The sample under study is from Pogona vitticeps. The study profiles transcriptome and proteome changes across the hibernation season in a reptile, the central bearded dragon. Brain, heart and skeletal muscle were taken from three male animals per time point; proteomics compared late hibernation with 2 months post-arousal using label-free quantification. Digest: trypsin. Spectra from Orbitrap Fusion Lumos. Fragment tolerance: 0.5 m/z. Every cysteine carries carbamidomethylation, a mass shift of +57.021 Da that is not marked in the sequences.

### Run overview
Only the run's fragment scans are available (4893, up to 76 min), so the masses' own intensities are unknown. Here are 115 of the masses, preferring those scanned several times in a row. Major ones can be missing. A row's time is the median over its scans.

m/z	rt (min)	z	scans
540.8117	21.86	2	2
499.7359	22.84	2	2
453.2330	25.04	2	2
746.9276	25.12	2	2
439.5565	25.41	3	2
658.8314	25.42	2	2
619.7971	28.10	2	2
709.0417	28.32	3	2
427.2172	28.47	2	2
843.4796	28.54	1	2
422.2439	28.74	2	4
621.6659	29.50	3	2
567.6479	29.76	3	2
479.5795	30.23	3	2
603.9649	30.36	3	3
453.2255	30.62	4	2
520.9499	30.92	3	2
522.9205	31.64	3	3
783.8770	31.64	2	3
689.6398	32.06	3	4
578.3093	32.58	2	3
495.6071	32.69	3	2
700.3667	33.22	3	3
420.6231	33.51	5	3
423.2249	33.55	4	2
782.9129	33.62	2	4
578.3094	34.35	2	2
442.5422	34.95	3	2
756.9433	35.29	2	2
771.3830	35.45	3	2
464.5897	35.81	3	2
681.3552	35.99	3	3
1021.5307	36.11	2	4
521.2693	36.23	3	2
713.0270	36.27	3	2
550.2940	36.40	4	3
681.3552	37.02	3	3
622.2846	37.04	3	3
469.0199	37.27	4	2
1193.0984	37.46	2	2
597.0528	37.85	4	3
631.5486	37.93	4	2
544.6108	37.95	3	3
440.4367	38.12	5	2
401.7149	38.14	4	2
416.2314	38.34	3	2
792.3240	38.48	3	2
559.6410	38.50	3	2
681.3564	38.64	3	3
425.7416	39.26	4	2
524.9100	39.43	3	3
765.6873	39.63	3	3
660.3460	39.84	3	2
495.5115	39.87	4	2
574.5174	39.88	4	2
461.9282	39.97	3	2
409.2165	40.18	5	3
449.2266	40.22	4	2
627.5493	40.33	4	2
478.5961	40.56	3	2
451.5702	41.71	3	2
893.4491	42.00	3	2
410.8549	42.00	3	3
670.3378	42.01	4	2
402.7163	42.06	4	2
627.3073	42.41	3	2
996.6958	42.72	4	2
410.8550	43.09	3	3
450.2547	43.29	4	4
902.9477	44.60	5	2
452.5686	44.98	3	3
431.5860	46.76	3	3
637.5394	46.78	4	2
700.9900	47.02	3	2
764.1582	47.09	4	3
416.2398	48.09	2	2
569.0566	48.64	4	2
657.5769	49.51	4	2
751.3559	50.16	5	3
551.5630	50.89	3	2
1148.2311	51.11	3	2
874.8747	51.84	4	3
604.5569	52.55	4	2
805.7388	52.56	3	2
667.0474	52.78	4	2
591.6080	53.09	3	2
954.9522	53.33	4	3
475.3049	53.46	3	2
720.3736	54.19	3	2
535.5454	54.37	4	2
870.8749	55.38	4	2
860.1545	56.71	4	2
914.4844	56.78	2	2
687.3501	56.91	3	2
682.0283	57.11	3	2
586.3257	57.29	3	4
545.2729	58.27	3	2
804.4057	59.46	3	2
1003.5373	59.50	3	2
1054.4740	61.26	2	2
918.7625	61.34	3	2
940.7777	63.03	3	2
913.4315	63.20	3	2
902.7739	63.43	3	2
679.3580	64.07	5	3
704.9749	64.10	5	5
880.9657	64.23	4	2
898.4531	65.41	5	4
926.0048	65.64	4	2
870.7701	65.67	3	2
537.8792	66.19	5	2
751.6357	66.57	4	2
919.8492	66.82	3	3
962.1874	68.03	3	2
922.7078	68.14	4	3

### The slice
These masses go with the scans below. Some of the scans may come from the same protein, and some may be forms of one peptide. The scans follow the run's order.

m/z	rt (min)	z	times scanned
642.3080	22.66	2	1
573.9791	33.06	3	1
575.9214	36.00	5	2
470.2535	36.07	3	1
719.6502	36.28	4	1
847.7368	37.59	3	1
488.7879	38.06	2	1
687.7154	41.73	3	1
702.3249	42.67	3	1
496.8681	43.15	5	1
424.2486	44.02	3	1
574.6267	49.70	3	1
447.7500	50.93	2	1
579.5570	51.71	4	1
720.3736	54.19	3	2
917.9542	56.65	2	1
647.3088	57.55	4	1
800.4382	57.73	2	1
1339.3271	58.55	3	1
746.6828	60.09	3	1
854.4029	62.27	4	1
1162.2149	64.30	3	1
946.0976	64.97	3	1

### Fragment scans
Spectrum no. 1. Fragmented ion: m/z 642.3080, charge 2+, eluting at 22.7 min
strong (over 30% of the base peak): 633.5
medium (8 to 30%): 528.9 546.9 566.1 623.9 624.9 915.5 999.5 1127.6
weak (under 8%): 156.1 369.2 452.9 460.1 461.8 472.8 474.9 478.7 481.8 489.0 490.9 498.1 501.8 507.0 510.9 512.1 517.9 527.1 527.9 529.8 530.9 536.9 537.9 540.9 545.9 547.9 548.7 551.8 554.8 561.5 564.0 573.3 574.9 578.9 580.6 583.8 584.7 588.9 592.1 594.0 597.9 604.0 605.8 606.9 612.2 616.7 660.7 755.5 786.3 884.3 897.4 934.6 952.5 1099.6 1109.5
Ranked matches:
#1 QRDEKEEHGR [confident]
Source protein: Heterogeneous nuclear ribonucleoprotein U-like protein 2 isoform X1 (HNRNPUL2, A0ABM5F445)
Ion assignments:
633.5,p-H2O++
999.5,y8
915.5,b7
369.2,y3
755.5,y6
1109.5,b9
786.3,b6
897.4,b7-H2O

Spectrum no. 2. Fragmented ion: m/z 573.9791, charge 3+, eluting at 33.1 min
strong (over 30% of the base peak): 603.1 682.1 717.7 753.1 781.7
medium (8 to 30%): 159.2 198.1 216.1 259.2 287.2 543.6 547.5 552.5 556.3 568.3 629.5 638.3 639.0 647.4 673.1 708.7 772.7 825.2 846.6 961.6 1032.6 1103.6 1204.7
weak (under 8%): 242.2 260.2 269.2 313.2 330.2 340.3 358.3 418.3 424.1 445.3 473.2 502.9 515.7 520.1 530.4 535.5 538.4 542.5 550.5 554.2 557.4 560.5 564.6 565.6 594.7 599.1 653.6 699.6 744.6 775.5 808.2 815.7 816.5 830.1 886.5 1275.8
Ranked matches:
#1 ASGAASATAADAKKTSALK [confident]
Source protein: Microtubule-associated protein (LOC110082539, A0ABM5GMG3)
Ion assignments:
781.7,y17++
717.7,y15++
682.1,y14++
753.1,y16++
603.1,y12++
825.2,y18++
638.3,y13++
568.3,p-H2O+++
1032.6,y10
1103.6,y11
708.7,y15-H2O++
198.1,b3-H2O
287.2,b4
961.6,y9
216.1,b3
673.1,y14-H2O++
552.5,y11++
1204.7,y12
159.2,b2
846.6,y8
647.4,y6
629.5,y13-H2O++ or y6-H2O
269.2,b4-H2O
775.5,y7
358.3,b5
313.2,y3-H2O
418.3,y4
1275.8,y13
330.2,a5
242.2,y2-H2O
445.3,b6

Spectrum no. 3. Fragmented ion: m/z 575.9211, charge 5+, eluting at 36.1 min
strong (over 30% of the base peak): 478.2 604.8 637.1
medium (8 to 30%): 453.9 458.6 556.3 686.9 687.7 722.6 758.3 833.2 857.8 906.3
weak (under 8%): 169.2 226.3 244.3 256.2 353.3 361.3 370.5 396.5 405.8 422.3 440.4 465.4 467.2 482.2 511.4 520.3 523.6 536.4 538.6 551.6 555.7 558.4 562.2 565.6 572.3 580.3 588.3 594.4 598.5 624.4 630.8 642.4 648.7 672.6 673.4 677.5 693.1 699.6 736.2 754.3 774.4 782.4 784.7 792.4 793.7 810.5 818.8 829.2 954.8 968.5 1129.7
Ranked matches:
#1 SAPASTTPSPAPPGAAAAPASRPKPKPAVPK [fairly confident]
Source protein: Microtubule-associated protein (LOC110082539, A0ABM5GMG3)
Ion assignments:
637.1,y20+++ or b15-H2O++
604.8,y19+++
906.3,y19++
686.9,y13++ or y22-H2O+++
722.6,y14++
758.3,y15++
857.8,y18++
954.8,y20++
793.7,y16++
244.3,y2
829.2,y17++
511.4,y5
968.5,b11

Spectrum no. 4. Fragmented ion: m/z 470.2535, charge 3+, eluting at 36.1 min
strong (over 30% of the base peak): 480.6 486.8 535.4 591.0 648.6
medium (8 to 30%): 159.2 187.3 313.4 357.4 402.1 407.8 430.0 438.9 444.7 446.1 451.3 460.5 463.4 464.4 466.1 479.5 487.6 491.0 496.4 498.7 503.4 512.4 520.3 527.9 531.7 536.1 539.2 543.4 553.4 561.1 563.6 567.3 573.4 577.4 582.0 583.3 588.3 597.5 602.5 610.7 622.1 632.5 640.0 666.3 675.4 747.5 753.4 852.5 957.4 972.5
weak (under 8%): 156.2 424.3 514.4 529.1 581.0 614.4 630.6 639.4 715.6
Ranked matches:
#1 IDLSKVSSKCGSK [confident]
Source protein: Microtubule-associated protein (LOC110082539, A0ABM5GMG3)
Ion assignments:
648.6,y12++
591.0,y11++
464.4,p-H2O+++
753.4,y7
588.3,b11++
666.3,y6
852.5,y8
491.0,y9++
451.3,y4
539.2,b5-H2O

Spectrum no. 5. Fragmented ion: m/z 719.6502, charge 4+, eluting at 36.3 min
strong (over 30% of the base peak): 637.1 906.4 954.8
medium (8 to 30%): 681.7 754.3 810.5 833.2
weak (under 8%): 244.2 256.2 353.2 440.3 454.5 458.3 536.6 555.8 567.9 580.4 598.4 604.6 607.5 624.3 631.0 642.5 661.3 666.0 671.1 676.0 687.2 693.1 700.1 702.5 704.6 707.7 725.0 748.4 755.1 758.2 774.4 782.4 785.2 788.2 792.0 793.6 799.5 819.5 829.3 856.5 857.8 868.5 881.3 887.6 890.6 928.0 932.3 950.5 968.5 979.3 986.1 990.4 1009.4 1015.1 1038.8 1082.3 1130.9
Same neutral mass as scan 3, in a different charge state and at about the same time. Shared peaks include scan 3's b11, y2, y15++, y16++, y19++ and y20++.
Ranked matches:
#1 SAPASTTPSPAPPGAAAAPASRPKPKPAVPK [fairly confident]
Source protein: Microtubule-associated protein (LOC110082539, A0ABM5GMG3)
Ion assignments:
637.1,y20+++ or b15-H2O++
906.4,y19++
954.8,y20++
681.7,b16++
754.3,y24+++
1130.9,y24++
1038.8,y22++
758.2,y15++
793.6,y16++
968.5,b11
244.2,y2
1082.3,y23++

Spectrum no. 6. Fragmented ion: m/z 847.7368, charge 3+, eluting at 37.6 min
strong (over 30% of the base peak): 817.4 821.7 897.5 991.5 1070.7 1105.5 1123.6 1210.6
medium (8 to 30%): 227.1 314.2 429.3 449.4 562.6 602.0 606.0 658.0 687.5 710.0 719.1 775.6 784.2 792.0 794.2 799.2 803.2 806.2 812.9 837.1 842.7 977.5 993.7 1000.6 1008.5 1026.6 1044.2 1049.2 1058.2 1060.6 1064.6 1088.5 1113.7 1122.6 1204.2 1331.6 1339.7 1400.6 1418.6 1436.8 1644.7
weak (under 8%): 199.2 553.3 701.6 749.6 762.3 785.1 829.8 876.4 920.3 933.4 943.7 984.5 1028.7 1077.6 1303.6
Ranked matches:
#1 SVSRSETEDNPESPEPLEEPGKK [fairly confident]
Source protein: NHS-like protein 2 isoform X1 (NHSL2, A0ABM5EW29)
Ion assignments:
1105.5,b10 or b20++
1123.6,y10
897.5,y8
1210.6,y11
991.5,b9
1418.6,b13
1331.6,b12
429.3,y4
719.1,y13++
1088.5,b10-NH3
449.4,y8++
799.2,b22+++
1400.6,b13-H2O
562.6,y10++
1026.6,y9
1644.7,b15
606.0,y11++
710.0,b13++ or y13-H2O++
314.2,y3-H2O
1008.5,y9-H2O
687.5,y6
1436.8,y13
1339.7,y12
602.0,b11++
553.3,b10++
876.4,b8
1077.6,a10
1303.6,a12

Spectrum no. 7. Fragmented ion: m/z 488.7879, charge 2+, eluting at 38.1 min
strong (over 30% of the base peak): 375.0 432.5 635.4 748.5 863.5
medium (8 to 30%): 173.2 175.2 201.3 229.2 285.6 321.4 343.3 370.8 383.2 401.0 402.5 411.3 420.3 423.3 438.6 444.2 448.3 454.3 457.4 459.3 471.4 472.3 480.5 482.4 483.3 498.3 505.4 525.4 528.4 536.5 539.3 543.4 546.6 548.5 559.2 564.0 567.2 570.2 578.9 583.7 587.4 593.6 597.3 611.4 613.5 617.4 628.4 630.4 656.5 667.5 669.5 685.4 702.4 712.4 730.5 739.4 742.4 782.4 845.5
Against scan 4, the neutral mass is about 432.18 Da lighter. Shifted by that mass, divided by the ion's charge: that scan's y7 to 321.4 (y3 here), y8 to 420.3 (y4 here), y11++ to 375.0 (y7++ here), y12++ to 432.5 (y8++ here).
Ranked matches:
#1 IDLSKVSSK [confident]
Source protein: Microtubule-associated protein (LOC110082539, A0ABM5GMG3)
Ion assignments:
863.5,y8
748.5,y7
635.4,y6
432.5,y8++
375.0,y7++
229.2,b2
420.3,y4
548.5,y5
201.3,a2
321.4,y3
845.5,y8-H2O
411.3,b4-H2O
617.4,y6-H2O
656.5,b6
730.5,y7-H2O

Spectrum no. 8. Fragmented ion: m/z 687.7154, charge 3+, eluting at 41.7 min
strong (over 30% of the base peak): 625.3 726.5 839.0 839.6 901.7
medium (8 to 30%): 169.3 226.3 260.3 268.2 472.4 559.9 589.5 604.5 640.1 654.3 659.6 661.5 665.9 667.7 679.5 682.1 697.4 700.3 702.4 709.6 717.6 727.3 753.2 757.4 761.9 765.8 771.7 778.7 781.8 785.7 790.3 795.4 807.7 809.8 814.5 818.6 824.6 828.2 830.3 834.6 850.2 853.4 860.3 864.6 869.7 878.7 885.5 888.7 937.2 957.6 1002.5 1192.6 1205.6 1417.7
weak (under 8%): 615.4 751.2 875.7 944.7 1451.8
Ranked matches:
#1 TSPVPKPSRPPTSVSAPDLK [fairly confident]
Source protein: Microtubule-associated protein (LOC110082539, A0ABM5GMG3)
Ion assignments:
839.0,y16++
901.7,b18++
726.5,y14++
625.3,y18+++
937.2,y18++
559.9,y16+++
260.3,y2
654.3,y19+++
888.7,y17++
790.3,y15++
795.4,b16++
268.2,b3-H2O
472.4,y4
751.2,b15-H2O++
1451.8,y14

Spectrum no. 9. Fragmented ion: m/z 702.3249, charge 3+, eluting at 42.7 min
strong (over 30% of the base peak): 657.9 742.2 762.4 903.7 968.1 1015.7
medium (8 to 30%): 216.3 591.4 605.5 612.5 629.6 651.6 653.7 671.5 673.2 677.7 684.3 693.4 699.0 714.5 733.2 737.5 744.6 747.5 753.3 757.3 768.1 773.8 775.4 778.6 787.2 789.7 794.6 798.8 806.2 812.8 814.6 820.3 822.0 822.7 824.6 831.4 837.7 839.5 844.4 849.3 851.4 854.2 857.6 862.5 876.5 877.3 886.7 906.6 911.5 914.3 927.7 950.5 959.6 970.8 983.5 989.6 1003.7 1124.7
Ranked matches:
#1 VAEYCETNYIQSTDKQR [confident]
Source protein: Abl interactor 2 isoform X1 (ABI2, A0ABM5EN77)
Ion assignments:
903.7,y14++
968.1,y15++
742.2,y12++
1003.7,y16++
844.4,y7-H2O
822.0,y13++
862.5,y7
216.3,y3++

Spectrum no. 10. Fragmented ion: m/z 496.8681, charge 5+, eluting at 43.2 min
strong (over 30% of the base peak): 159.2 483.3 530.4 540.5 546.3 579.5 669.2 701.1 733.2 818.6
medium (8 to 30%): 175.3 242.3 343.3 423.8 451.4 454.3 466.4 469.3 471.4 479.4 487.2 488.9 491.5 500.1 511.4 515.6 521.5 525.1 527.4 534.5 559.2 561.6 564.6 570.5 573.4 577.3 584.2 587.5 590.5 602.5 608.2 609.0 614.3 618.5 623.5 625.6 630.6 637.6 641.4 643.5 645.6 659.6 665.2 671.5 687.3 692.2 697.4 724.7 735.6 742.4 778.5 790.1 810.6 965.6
Ranked matches:
#1 LQDTNSWGNQSKRPPKLGQIGR [confident]
Source protein: Calcium/calmodulin-dependent protein kinase II inhibitor 2 (CAMK2N2, A0A6J0VGW3)
Ion assignments:
546.3,y15+++
669.2,y12++
818.6,y15++
483.3,y9++ or y13-H2O+++
733.2,y13++
159.2,imm(W)
530.4,y5
643.5,y6
625.6,y11++ or y6-H2O
561.6,y10++
659.6,b6
790.1,y14++ or y21+++
175.3,y1
965.6,y9
242.3,b2
641.4,b6-H2O

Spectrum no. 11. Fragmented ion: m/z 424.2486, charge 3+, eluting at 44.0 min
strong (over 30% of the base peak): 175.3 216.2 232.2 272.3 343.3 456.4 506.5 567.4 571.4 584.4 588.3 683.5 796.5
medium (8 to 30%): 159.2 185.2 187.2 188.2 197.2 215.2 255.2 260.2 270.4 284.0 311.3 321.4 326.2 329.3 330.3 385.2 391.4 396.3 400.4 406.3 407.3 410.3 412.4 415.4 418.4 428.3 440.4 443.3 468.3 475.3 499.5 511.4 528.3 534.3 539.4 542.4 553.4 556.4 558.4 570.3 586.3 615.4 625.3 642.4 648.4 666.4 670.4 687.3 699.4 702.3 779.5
Ranked matches:
#1 CVSKLVQIAPR [confident]
Source protein: Heterogeneous nuclear ribonucleoprotein U-like protein 2 isoform X1 (HNRNPUL2, A0ABM5F445)
Ion assignments:
456.4,y4
584.4,y5
232.2,a2
796.5,y7
343.3,y3
683.5,y6
272.3,y2
506.5,y9++
588.3,b5
175.3,y1
255.2,y2-NH3
570.3,b5-H2O
326.2,y3-NH3
260.2,b2
475.3,b4

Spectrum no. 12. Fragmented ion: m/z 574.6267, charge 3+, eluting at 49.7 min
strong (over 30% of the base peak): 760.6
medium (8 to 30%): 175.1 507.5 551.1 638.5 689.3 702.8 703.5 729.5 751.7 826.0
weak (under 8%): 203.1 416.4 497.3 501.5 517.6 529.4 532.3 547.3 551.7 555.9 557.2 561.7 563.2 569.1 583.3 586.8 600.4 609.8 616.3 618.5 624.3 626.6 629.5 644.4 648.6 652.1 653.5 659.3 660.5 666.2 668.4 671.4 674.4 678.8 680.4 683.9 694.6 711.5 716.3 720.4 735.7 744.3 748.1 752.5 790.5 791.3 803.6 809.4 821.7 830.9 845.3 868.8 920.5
Ranked matches:
#1 AMDEKRFDEAIQLR [confident]
Source protein: ATP-dependent 6-phosphofructokinase (PFKL, A0A6J0T354)
Ion assignments:
760.6,y12++
551.1,y13+++
826.0,y13++
638.5,y10++
175.1,y1 or a2
702.8,y11++
507.5,y12+++
729.5,y6
751.7,y12-H2O++
600.4,y5
497.3,b8++
529.4,y4
711.5,y6-H2O
203.1,b2

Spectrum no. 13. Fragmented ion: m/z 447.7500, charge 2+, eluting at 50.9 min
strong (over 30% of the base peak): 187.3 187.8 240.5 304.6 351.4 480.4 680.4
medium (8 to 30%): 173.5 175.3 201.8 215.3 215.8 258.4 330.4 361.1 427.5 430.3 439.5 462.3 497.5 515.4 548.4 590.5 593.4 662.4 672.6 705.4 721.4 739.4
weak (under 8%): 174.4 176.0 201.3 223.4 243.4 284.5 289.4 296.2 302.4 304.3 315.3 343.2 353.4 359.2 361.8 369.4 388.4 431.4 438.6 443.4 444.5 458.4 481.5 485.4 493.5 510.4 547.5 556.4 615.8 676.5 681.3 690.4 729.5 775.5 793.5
Ranked matches:
#1 TLSIEKGF [confident]
Source protein: ATP-dependent 6-phosphofructokinase (PFKL, A0A6J0T354)
Ion assignments:
680.4,y6
187.3,a2
351.4,y3
480.4,y4
662.4,y6-H2O
593.4,y5
462.3,y4-H2O
215.3,b2
672.6,b6
481.5,y4 isotope
681.3,y6 isotope
302.4,b3
775.5,y7-H2O
793.5,y7
729.5,b7

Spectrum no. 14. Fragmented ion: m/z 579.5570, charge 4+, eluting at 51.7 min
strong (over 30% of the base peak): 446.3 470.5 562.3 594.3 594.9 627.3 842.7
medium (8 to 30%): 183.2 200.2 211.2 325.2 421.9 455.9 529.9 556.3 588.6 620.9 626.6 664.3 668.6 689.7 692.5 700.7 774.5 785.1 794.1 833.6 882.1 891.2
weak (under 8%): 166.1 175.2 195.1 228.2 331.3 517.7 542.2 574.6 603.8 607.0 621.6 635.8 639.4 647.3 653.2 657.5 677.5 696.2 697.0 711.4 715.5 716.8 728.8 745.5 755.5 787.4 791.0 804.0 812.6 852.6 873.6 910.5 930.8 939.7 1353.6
Ranked matches:
#1 NLPLPPPPPPRGGDLMGYDRR [confident]
Source protein: Heterogeneous nuclear ribonucleoprotein K (HNRNPK, A0A6J0VAE7)
Ion assignments:
562.3,y15+++
842.7,y15++
446.3,y3
594.3,y16+++
626.6,y17+++
833.6,y15-H2O++
891.2,y16++
200.2,a2
529.9,y14+++
588.6,y16-H2O+++ or b11++
556.3,y15-H2O+++ or y15-NH3+++
794.1,y14++
664.3,y18+++
882.1,y16-H2O++
785.1,y14-H2O++
211.2,b2-NH3
455.9,y7++
325.2,b3
939.7,y17++
175.2,y1
228.2,b2
745.5,y13++
331.3,y2
639.4,y11-H2O++
166.1,y2++
711.4,b7-H2O
910.5,y7

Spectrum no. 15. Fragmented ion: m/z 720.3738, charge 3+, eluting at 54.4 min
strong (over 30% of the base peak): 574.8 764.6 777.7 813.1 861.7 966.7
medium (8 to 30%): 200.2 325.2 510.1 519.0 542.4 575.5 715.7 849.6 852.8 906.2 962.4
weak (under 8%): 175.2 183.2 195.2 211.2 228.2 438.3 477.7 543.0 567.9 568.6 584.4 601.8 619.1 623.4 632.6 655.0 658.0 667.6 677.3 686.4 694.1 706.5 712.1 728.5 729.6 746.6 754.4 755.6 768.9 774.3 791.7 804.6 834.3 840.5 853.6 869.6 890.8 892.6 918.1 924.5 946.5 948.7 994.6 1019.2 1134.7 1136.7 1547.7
Against scan 14, the neutral mass is about 156.10 Da lighter. The peaks in common include that scan's b2, b3 and y1. Moved by the same mass, divided by the ion's charge: that scan's y7 to 754.4 (y6 here), y13++ to 667.6 (y12++ here), y14++ to 715.7 (y13++ here), y15++ to 764.6 (y14++ here), y16++ to 813.1 (y15++ here).
Ranked matches:
#1 NLPLPPPPPPRGGDLMGYDR [confident]
Source protein: Heterogeneous nuclear ribonucleoprotein K (HNRNPK, A0A6J0VAE7)
Ion assignments:
861.7,y16++
574.8,y16+++
966.7,y18++
764.6,y14++
813.1,y15++
510.1,y4 or y14+++
542.4,y15+++
852.8,y16-H2O++ or y16-NH3++
200.2,a2
715.7,y13++
325.2,b3
918.1,y17++
228.2,b2
211.2,b2-NH3
754.4,y6
175.2,y1
667.6,y12++
729.6,b7
619.1,y11++
623.4,y5-H2O
438.3,b4

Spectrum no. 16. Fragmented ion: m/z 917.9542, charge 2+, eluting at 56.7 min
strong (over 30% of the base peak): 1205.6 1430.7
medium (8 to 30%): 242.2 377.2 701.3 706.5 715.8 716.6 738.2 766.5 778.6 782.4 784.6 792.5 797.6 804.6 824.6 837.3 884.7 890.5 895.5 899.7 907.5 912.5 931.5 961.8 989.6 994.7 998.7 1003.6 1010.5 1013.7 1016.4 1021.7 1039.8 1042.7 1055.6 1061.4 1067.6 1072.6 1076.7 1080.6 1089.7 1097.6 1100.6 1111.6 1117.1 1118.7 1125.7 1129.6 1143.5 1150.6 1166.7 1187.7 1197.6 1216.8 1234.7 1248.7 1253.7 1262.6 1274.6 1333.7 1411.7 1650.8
Ranked matches:
#1 SPGYPQSEGLLGETMIR [confident]
Source protein: Endophilin-A2 (SH3GL1, A0ABM5EM65)
Ion assignments:
1430.7,y13
1205.6,y11
989.6,y9
377.2,a4
706.5,y6
1118.7,y10
1100.6,y10-H2O
797.6,y14++
1111.6,b11-H2O
1650.8,y15
242.2,b3
1333.7,y12
1187.7,y11-H2O
1016.4,b10
1129.6,b11

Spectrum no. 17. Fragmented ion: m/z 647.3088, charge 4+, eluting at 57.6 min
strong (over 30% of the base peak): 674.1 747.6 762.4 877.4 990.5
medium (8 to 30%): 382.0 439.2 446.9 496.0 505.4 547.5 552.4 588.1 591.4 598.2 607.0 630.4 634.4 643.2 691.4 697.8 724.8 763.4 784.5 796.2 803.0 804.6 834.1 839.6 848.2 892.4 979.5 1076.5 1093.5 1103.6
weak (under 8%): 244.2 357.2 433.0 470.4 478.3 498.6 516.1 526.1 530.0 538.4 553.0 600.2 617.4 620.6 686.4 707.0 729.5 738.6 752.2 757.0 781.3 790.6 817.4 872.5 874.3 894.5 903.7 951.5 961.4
Ranked matches:
#1 YGKELGDESNFGDALLDAGEAMKR [confident]
Source protein: Endophilin-A2 (SH3GL1, A0ABM5EM65)
Ion assignments:
674.1,y13++
877.4,y8
747.6,y14++
990.5,y9
762.4,y7
588.1,y11++
804.6,y15++
496.0,y9++
691.4,y6
1093.5,b10
552.4,y10++
848.2,y16++
382.0,y7++ or b7++
591.4,b5
892.4,b8
979.5,b9
643.2,p-H2O++++
505.4,y4
547.5,b10++
1103.6,y10
697.8,b13-H2O++ or y20-H2O+++
439.2,y8++
446.9,b8++
1076.5,b10-NH3
634.4,y5
630.4,b6-H2O
951.5,a9
478.3,b4
707.0,b13++
617.4,y5-NH3

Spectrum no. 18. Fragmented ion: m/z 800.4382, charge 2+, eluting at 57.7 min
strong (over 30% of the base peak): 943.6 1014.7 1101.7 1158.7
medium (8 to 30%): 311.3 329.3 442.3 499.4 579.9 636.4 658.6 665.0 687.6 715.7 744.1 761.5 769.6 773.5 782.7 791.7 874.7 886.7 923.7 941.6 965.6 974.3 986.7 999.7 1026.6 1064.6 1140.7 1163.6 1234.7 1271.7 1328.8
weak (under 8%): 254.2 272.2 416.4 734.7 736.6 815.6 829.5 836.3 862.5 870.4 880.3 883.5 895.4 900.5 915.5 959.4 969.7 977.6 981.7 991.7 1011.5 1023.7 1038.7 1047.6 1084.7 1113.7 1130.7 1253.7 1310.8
Ranked matches:
#1 (+42.01)-AGTGLGSAGLDLEKLR [confident]
Source protein: ATP-dependent 6-phosphofructokinase (PFKL, A0A6J0T354)
Ion assignments:
1158.7,y11
943.6,y8
1014.7,y9
1101.7,y10
311.3,b4-H2O
329.3,b4
1328.8,y13
791.7,p-H2O++
1271.7,y12
773.5,y6
658.6,y5
744.1,y15++
665.0,y13++
579.9,y11++
886.7,y7
442.3,b5
1140.7,y11-H2O
636.4,y12++
499.4,b6
715.7,y14++
254.2,b3-H2O
272.2,b3
1310.8,y13-H2O
416.4,y3
1084.7,y10-NH3

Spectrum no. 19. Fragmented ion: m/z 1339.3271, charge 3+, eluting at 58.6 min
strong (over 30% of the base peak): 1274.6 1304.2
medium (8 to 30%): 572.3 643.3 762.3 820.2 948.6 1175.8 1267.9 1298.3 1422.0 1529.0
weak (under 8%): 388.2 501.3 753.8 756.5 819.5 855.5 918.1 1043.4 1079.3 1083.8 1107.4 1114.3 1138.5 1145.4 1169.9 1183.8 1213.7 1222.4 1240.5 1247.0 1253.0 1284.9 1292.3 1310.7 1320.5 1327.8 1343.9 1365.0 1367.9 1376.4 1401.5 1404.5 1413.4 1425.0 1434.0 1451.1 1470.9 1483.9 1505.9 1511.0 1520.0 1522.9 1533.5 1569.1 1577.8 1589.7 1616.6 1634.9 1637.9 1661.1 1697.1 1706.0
Ranked matches:
#1 ADEEIAALVVDNGSGMCKAGFAGDDAPRAVFPSIVGRPR [tentative]
Source protein: a variant or close relative of Actin, alpha skeletal muscle (ACTA1, A0A6J0T852), if the peptide is right
Ion assignments:
762.3,y22+++ or y14++
1522.9,y14
1637.9,y15
819.5,y15++
1505.9,y14-NH3
1240.5,b12

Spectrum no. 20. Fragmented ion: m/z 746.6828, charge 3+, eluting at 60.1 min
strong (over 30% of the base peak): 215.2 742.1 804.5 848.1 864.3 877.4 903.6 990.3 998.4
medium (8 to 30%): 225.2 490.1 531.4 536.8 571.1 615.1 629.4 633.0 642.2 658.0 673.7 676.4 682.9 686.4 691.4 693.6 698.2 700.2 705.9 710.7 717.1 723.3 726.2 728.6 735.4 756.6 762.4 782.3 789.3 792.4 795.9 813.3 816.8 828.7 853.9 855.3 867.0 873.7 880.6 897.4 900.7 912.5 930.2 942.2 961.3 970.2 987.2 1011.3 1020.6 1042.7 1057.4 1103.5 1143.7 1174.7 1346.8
Compared with scan 17, the neutral mass is about 348.18 Da lighter. Shared peaks include that scan's y6, y7, y8, y9, y10, y15++ and y16++.
Ranked matches:
#1 ELGDESNFGDALLDAGEAMKR [confident]
Source protein: Endophilin-A2 (SH3GL1, A0ABM5EM65)
Ion assignments:
998.4,y19++
990.3,y9
848.1,y16++
877.4,y8
804.5,y15++
215.2,a2
762.4,y7
1174.7,y11
912.5,y17++
691.4,y6
1103.5,y10
1346.8,y13
225.2,b2-H2O
970.2,y18++
536.8,y15+++

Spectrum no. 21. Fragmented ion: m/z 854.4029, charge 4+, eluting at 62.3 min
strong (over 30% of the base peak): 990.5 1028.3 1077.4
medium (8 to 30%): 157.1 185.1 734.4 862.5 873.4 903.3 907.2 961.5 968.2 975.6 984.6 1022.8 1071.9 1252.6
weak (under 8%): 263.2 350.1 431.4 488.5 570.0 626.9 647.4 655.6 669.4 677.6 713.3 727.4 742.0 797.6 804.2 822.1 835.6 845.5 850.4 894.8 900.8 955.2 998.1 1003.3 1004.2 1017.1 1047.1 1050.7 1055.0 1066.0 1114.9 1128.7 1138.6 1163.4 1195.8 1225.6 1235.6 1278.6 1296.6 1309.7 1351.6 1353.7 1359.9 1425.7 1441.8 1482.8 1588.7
Against scan 9, the neutral mass is about 1309.63 Da heavier. The peaks in common include that scan's y7, y12++, y13++, y14++ and y15++.
Ranked matches:
#1 ALFDSYTNLERVAEYCETNYIQSTDKQR [confident]
Source protein: Abl interactor 2 isoform X1 (ABI2, A0ABM5EN77)
Ion assignments:
1077.4,y26+++
1028.3,y25+++
990.5,y24+++
907.2,y22+++
961.5,y23+++
1071.9,y26-H2O+++ or y26-NH3+++
862.5,y7
975.6,y8
157.1,a2 or y1-H2O
873.4,y21+++
984.6,y24-NH3+++ or y24-H2O+++
734.4,y6
903.3,y14++
968.2,y15++
1252.6,y10 or y20++
185.1,b2
822.1,y13++
1138.6,y9
431.4,y3
845.5,y7-NH3
1353.7,y11
742.0,y12++
1359.9,y22++
647.4,y5
1482.8,y12
570.0,y9++
626.9,y10++
1195.8,y19++
1235.6,y10-NH3
488.5,y8++

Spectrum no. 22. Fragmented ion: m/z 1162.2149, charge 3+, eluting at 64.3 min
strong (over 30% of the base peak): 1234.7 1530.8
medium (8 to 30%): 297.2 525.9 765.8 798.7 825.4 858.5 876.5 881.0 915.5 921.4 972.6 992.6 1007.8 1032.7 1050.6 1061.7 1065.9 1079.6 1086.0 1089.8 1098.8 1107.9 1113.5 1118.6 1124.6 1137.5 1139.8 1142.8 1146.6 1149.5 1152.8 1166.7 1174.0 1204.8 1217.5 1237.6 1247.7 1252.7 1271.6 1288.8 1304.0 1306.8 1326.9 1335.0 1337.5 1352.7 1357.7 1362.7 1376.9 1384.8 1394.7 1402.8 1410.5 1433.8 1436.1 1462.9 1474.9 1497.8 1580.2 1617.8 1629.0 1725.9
Ranked matches:
#1 WDTEAWSPVESPSPVGAASPAQPSPGAFFCPVR [fairly confident]
Source protein: NHS-like protein 2 isoform X1 (NHSL2, A0ABM5EW29)
Ion assignments:
1234.7,y11
1530.8,y14
1050.6,y9
1617.8,y15
1137.5,y10
1362.7,y12
1142.8,y23++
1433.8,y13
876.5,b7
525.9,y9++
1725.9,b16
825.4,y6
1247.7,y25-H2O++
858.5,b7-H2O

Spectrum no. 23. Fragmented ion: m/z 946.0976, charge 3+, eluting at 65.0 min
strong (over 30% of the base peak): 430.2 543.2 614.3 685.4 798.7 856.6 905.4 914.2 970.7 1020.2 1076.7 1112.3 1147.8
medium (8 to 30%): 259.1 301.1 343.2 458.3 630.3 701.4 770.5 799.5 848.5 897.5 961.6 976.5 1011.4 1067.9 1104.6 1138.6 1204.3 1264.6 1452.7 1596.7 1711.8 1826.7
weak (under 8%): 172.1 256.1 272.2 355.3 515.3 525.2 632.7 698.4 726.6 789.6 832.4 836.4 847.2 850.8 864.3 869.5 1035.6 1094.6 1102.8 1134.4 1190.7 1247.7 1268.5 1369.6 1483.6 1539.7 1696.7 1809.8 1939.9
Ranked matches:
#1 ADEEIAALVVDNGSGMCKAGFAGDDAPR [confident]
Source protein: a variant or close relative of Actin, alpha skeletal muscle (ACTA1, A0A6J0T852)
Ion assignments:
905.4,y9
976.5,y10
1596.7,y16
343.2,y3
1264.6,y12
1104.6,y11
848.5,y8
701.4,y7
770.5,y15++
630.3,y6
458.3,y4
1011.4,b10
1452.7,y14
172.1,y3++
698.4,y13++
1539.7,y15
272.2,y2
632.7,y12++

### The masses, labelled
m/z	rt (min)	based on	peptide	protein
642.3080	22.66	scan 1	QRDEKEEHGR	HNRNPUL2
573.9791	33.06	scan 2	ASGAASATAADAKKTSALK	Microtubule-associated protein (A0ABM5GMG3)
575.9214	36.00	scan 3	SAPASTTPSPAPPGAAAAPASRPKPKPAVPK	Microtubule-associated protein (A0ABM5GMG3)
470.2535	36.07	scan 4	IDLSKVSSKCGSK	Microtubule-associated protein (A0ABM5GMG3)
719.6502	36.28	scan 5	SAPASTTPSPAPPGAAAAPASRPKPKPAVPK	Microtubule-associated protein (A0ABM5GMG3)
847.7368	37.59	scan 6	SVSRSETEDNPESPEPLEEPGKK	NHSL2
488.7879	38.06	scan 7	IDLSKVSSK	Microtubule-associated protein (A0ABM5GMG3)
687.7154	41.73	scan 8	TSPVPKPSRPPTSVSAPDLK	Microtubule-associated protein (A0ABM5GMG3)
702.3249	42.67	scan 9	VAEYCETNYIQSTDKQR	ABI2
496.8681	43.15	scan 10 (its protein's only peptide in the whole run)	LQDTNSWGNQSKRPPKLGQIGR	CAMK2N2 (rests on one peptide)
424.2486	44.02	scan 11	CVSKLVQIAPR	HNRNPUL2
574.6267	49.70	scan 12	AMDEKRFDEAIQLR	PFKL
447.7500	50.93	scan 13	TLSIEKGF	PFKL
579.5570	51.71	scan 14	NLPLPPPPPPRGGDLMGYDRR	HNRNPK
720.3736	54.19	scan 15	NLPLPPPPPPRGGDLMGYDR	HNRNPK
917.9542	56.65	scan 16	SPGYPQSEGLLGETMIR	SH3GL1
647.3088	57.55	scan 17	YGKELGDESNFGDALLDAGEAMKR	SH3GL1
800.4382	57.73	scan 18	(+42.01)-AGTGLGSAGLDLEKLR	PFKL
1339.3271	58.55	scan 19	ADEEIAALVVDNGSGMCKAGFAGDDAPRAVFPSIVGRPR (uncertain)	a variant or close relative of ACTA1, if the peptide is right
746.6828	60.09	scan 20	ELGDESNFGDALLDAGEAMKR	SH3GL1
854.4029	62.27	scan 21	ALFDSYTNLERVAEYCETNYIQSTDKQR	ABI2
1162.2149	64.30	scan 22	WDTEAWSPVESPSPVGAASPAQPSPGAFFCPVR	NHSL2
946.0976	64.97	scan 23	ADEEIAALVVDNGSGMCKAGFAGDDAPR	a variant or close relative of ACTA1

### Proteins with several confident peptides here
- Scans 1 and 11: 2 peptides of Heterogeneous nuclear ribonucleoprotein U-like protein 2 isoform X1 (HNRNPUL2, A0ABM5F445). These scans cover residues 223-232 and 538-548 of its 793 residues.
- Scans 2, 3, 4, 5, 7 and 8: 5 peptides of Microtubule-associated protein (LOC110082539, A0ABM5GMG3). These scans cover residues 2223-2272, 2277-2296 and 2395-2407 of its 2508 residues.
- Scans 6 and 22: 2 peptides of NHS-like protein 2 isoform X1 (NHSL2, A0ABM5EW29). These scans cover residues 826-848 and 908-940 of its 1194 residues.
- Scans 9 and 21: 2 peptides of Abl interactor 2 isoform X1 (ABI2, A0ABM5EN77). These scans cover residues 18-45 of its 544 residues.
- Scans 12, 13 and 18: 3 peptides of ATP-dependent 6-phosphofructokinase (PFKL, A0A6J0T354). These scans cover residues 2-17, 368-381 and 780-787 of its 787 residues.
- Scans 14 and 15: 2 peptides of Heterogeneous nuclear ribonucleoprotein K (HNRNPK, A0A6J0VAE7). These scans cover residues 277-297 of its 426 residues.
- Scans 16, 17 and 20: 3 peptides of Endophilin-A2 (SH3GL1, A0ABM5EM65). These scans cover residues 83-123 of its 368 residues.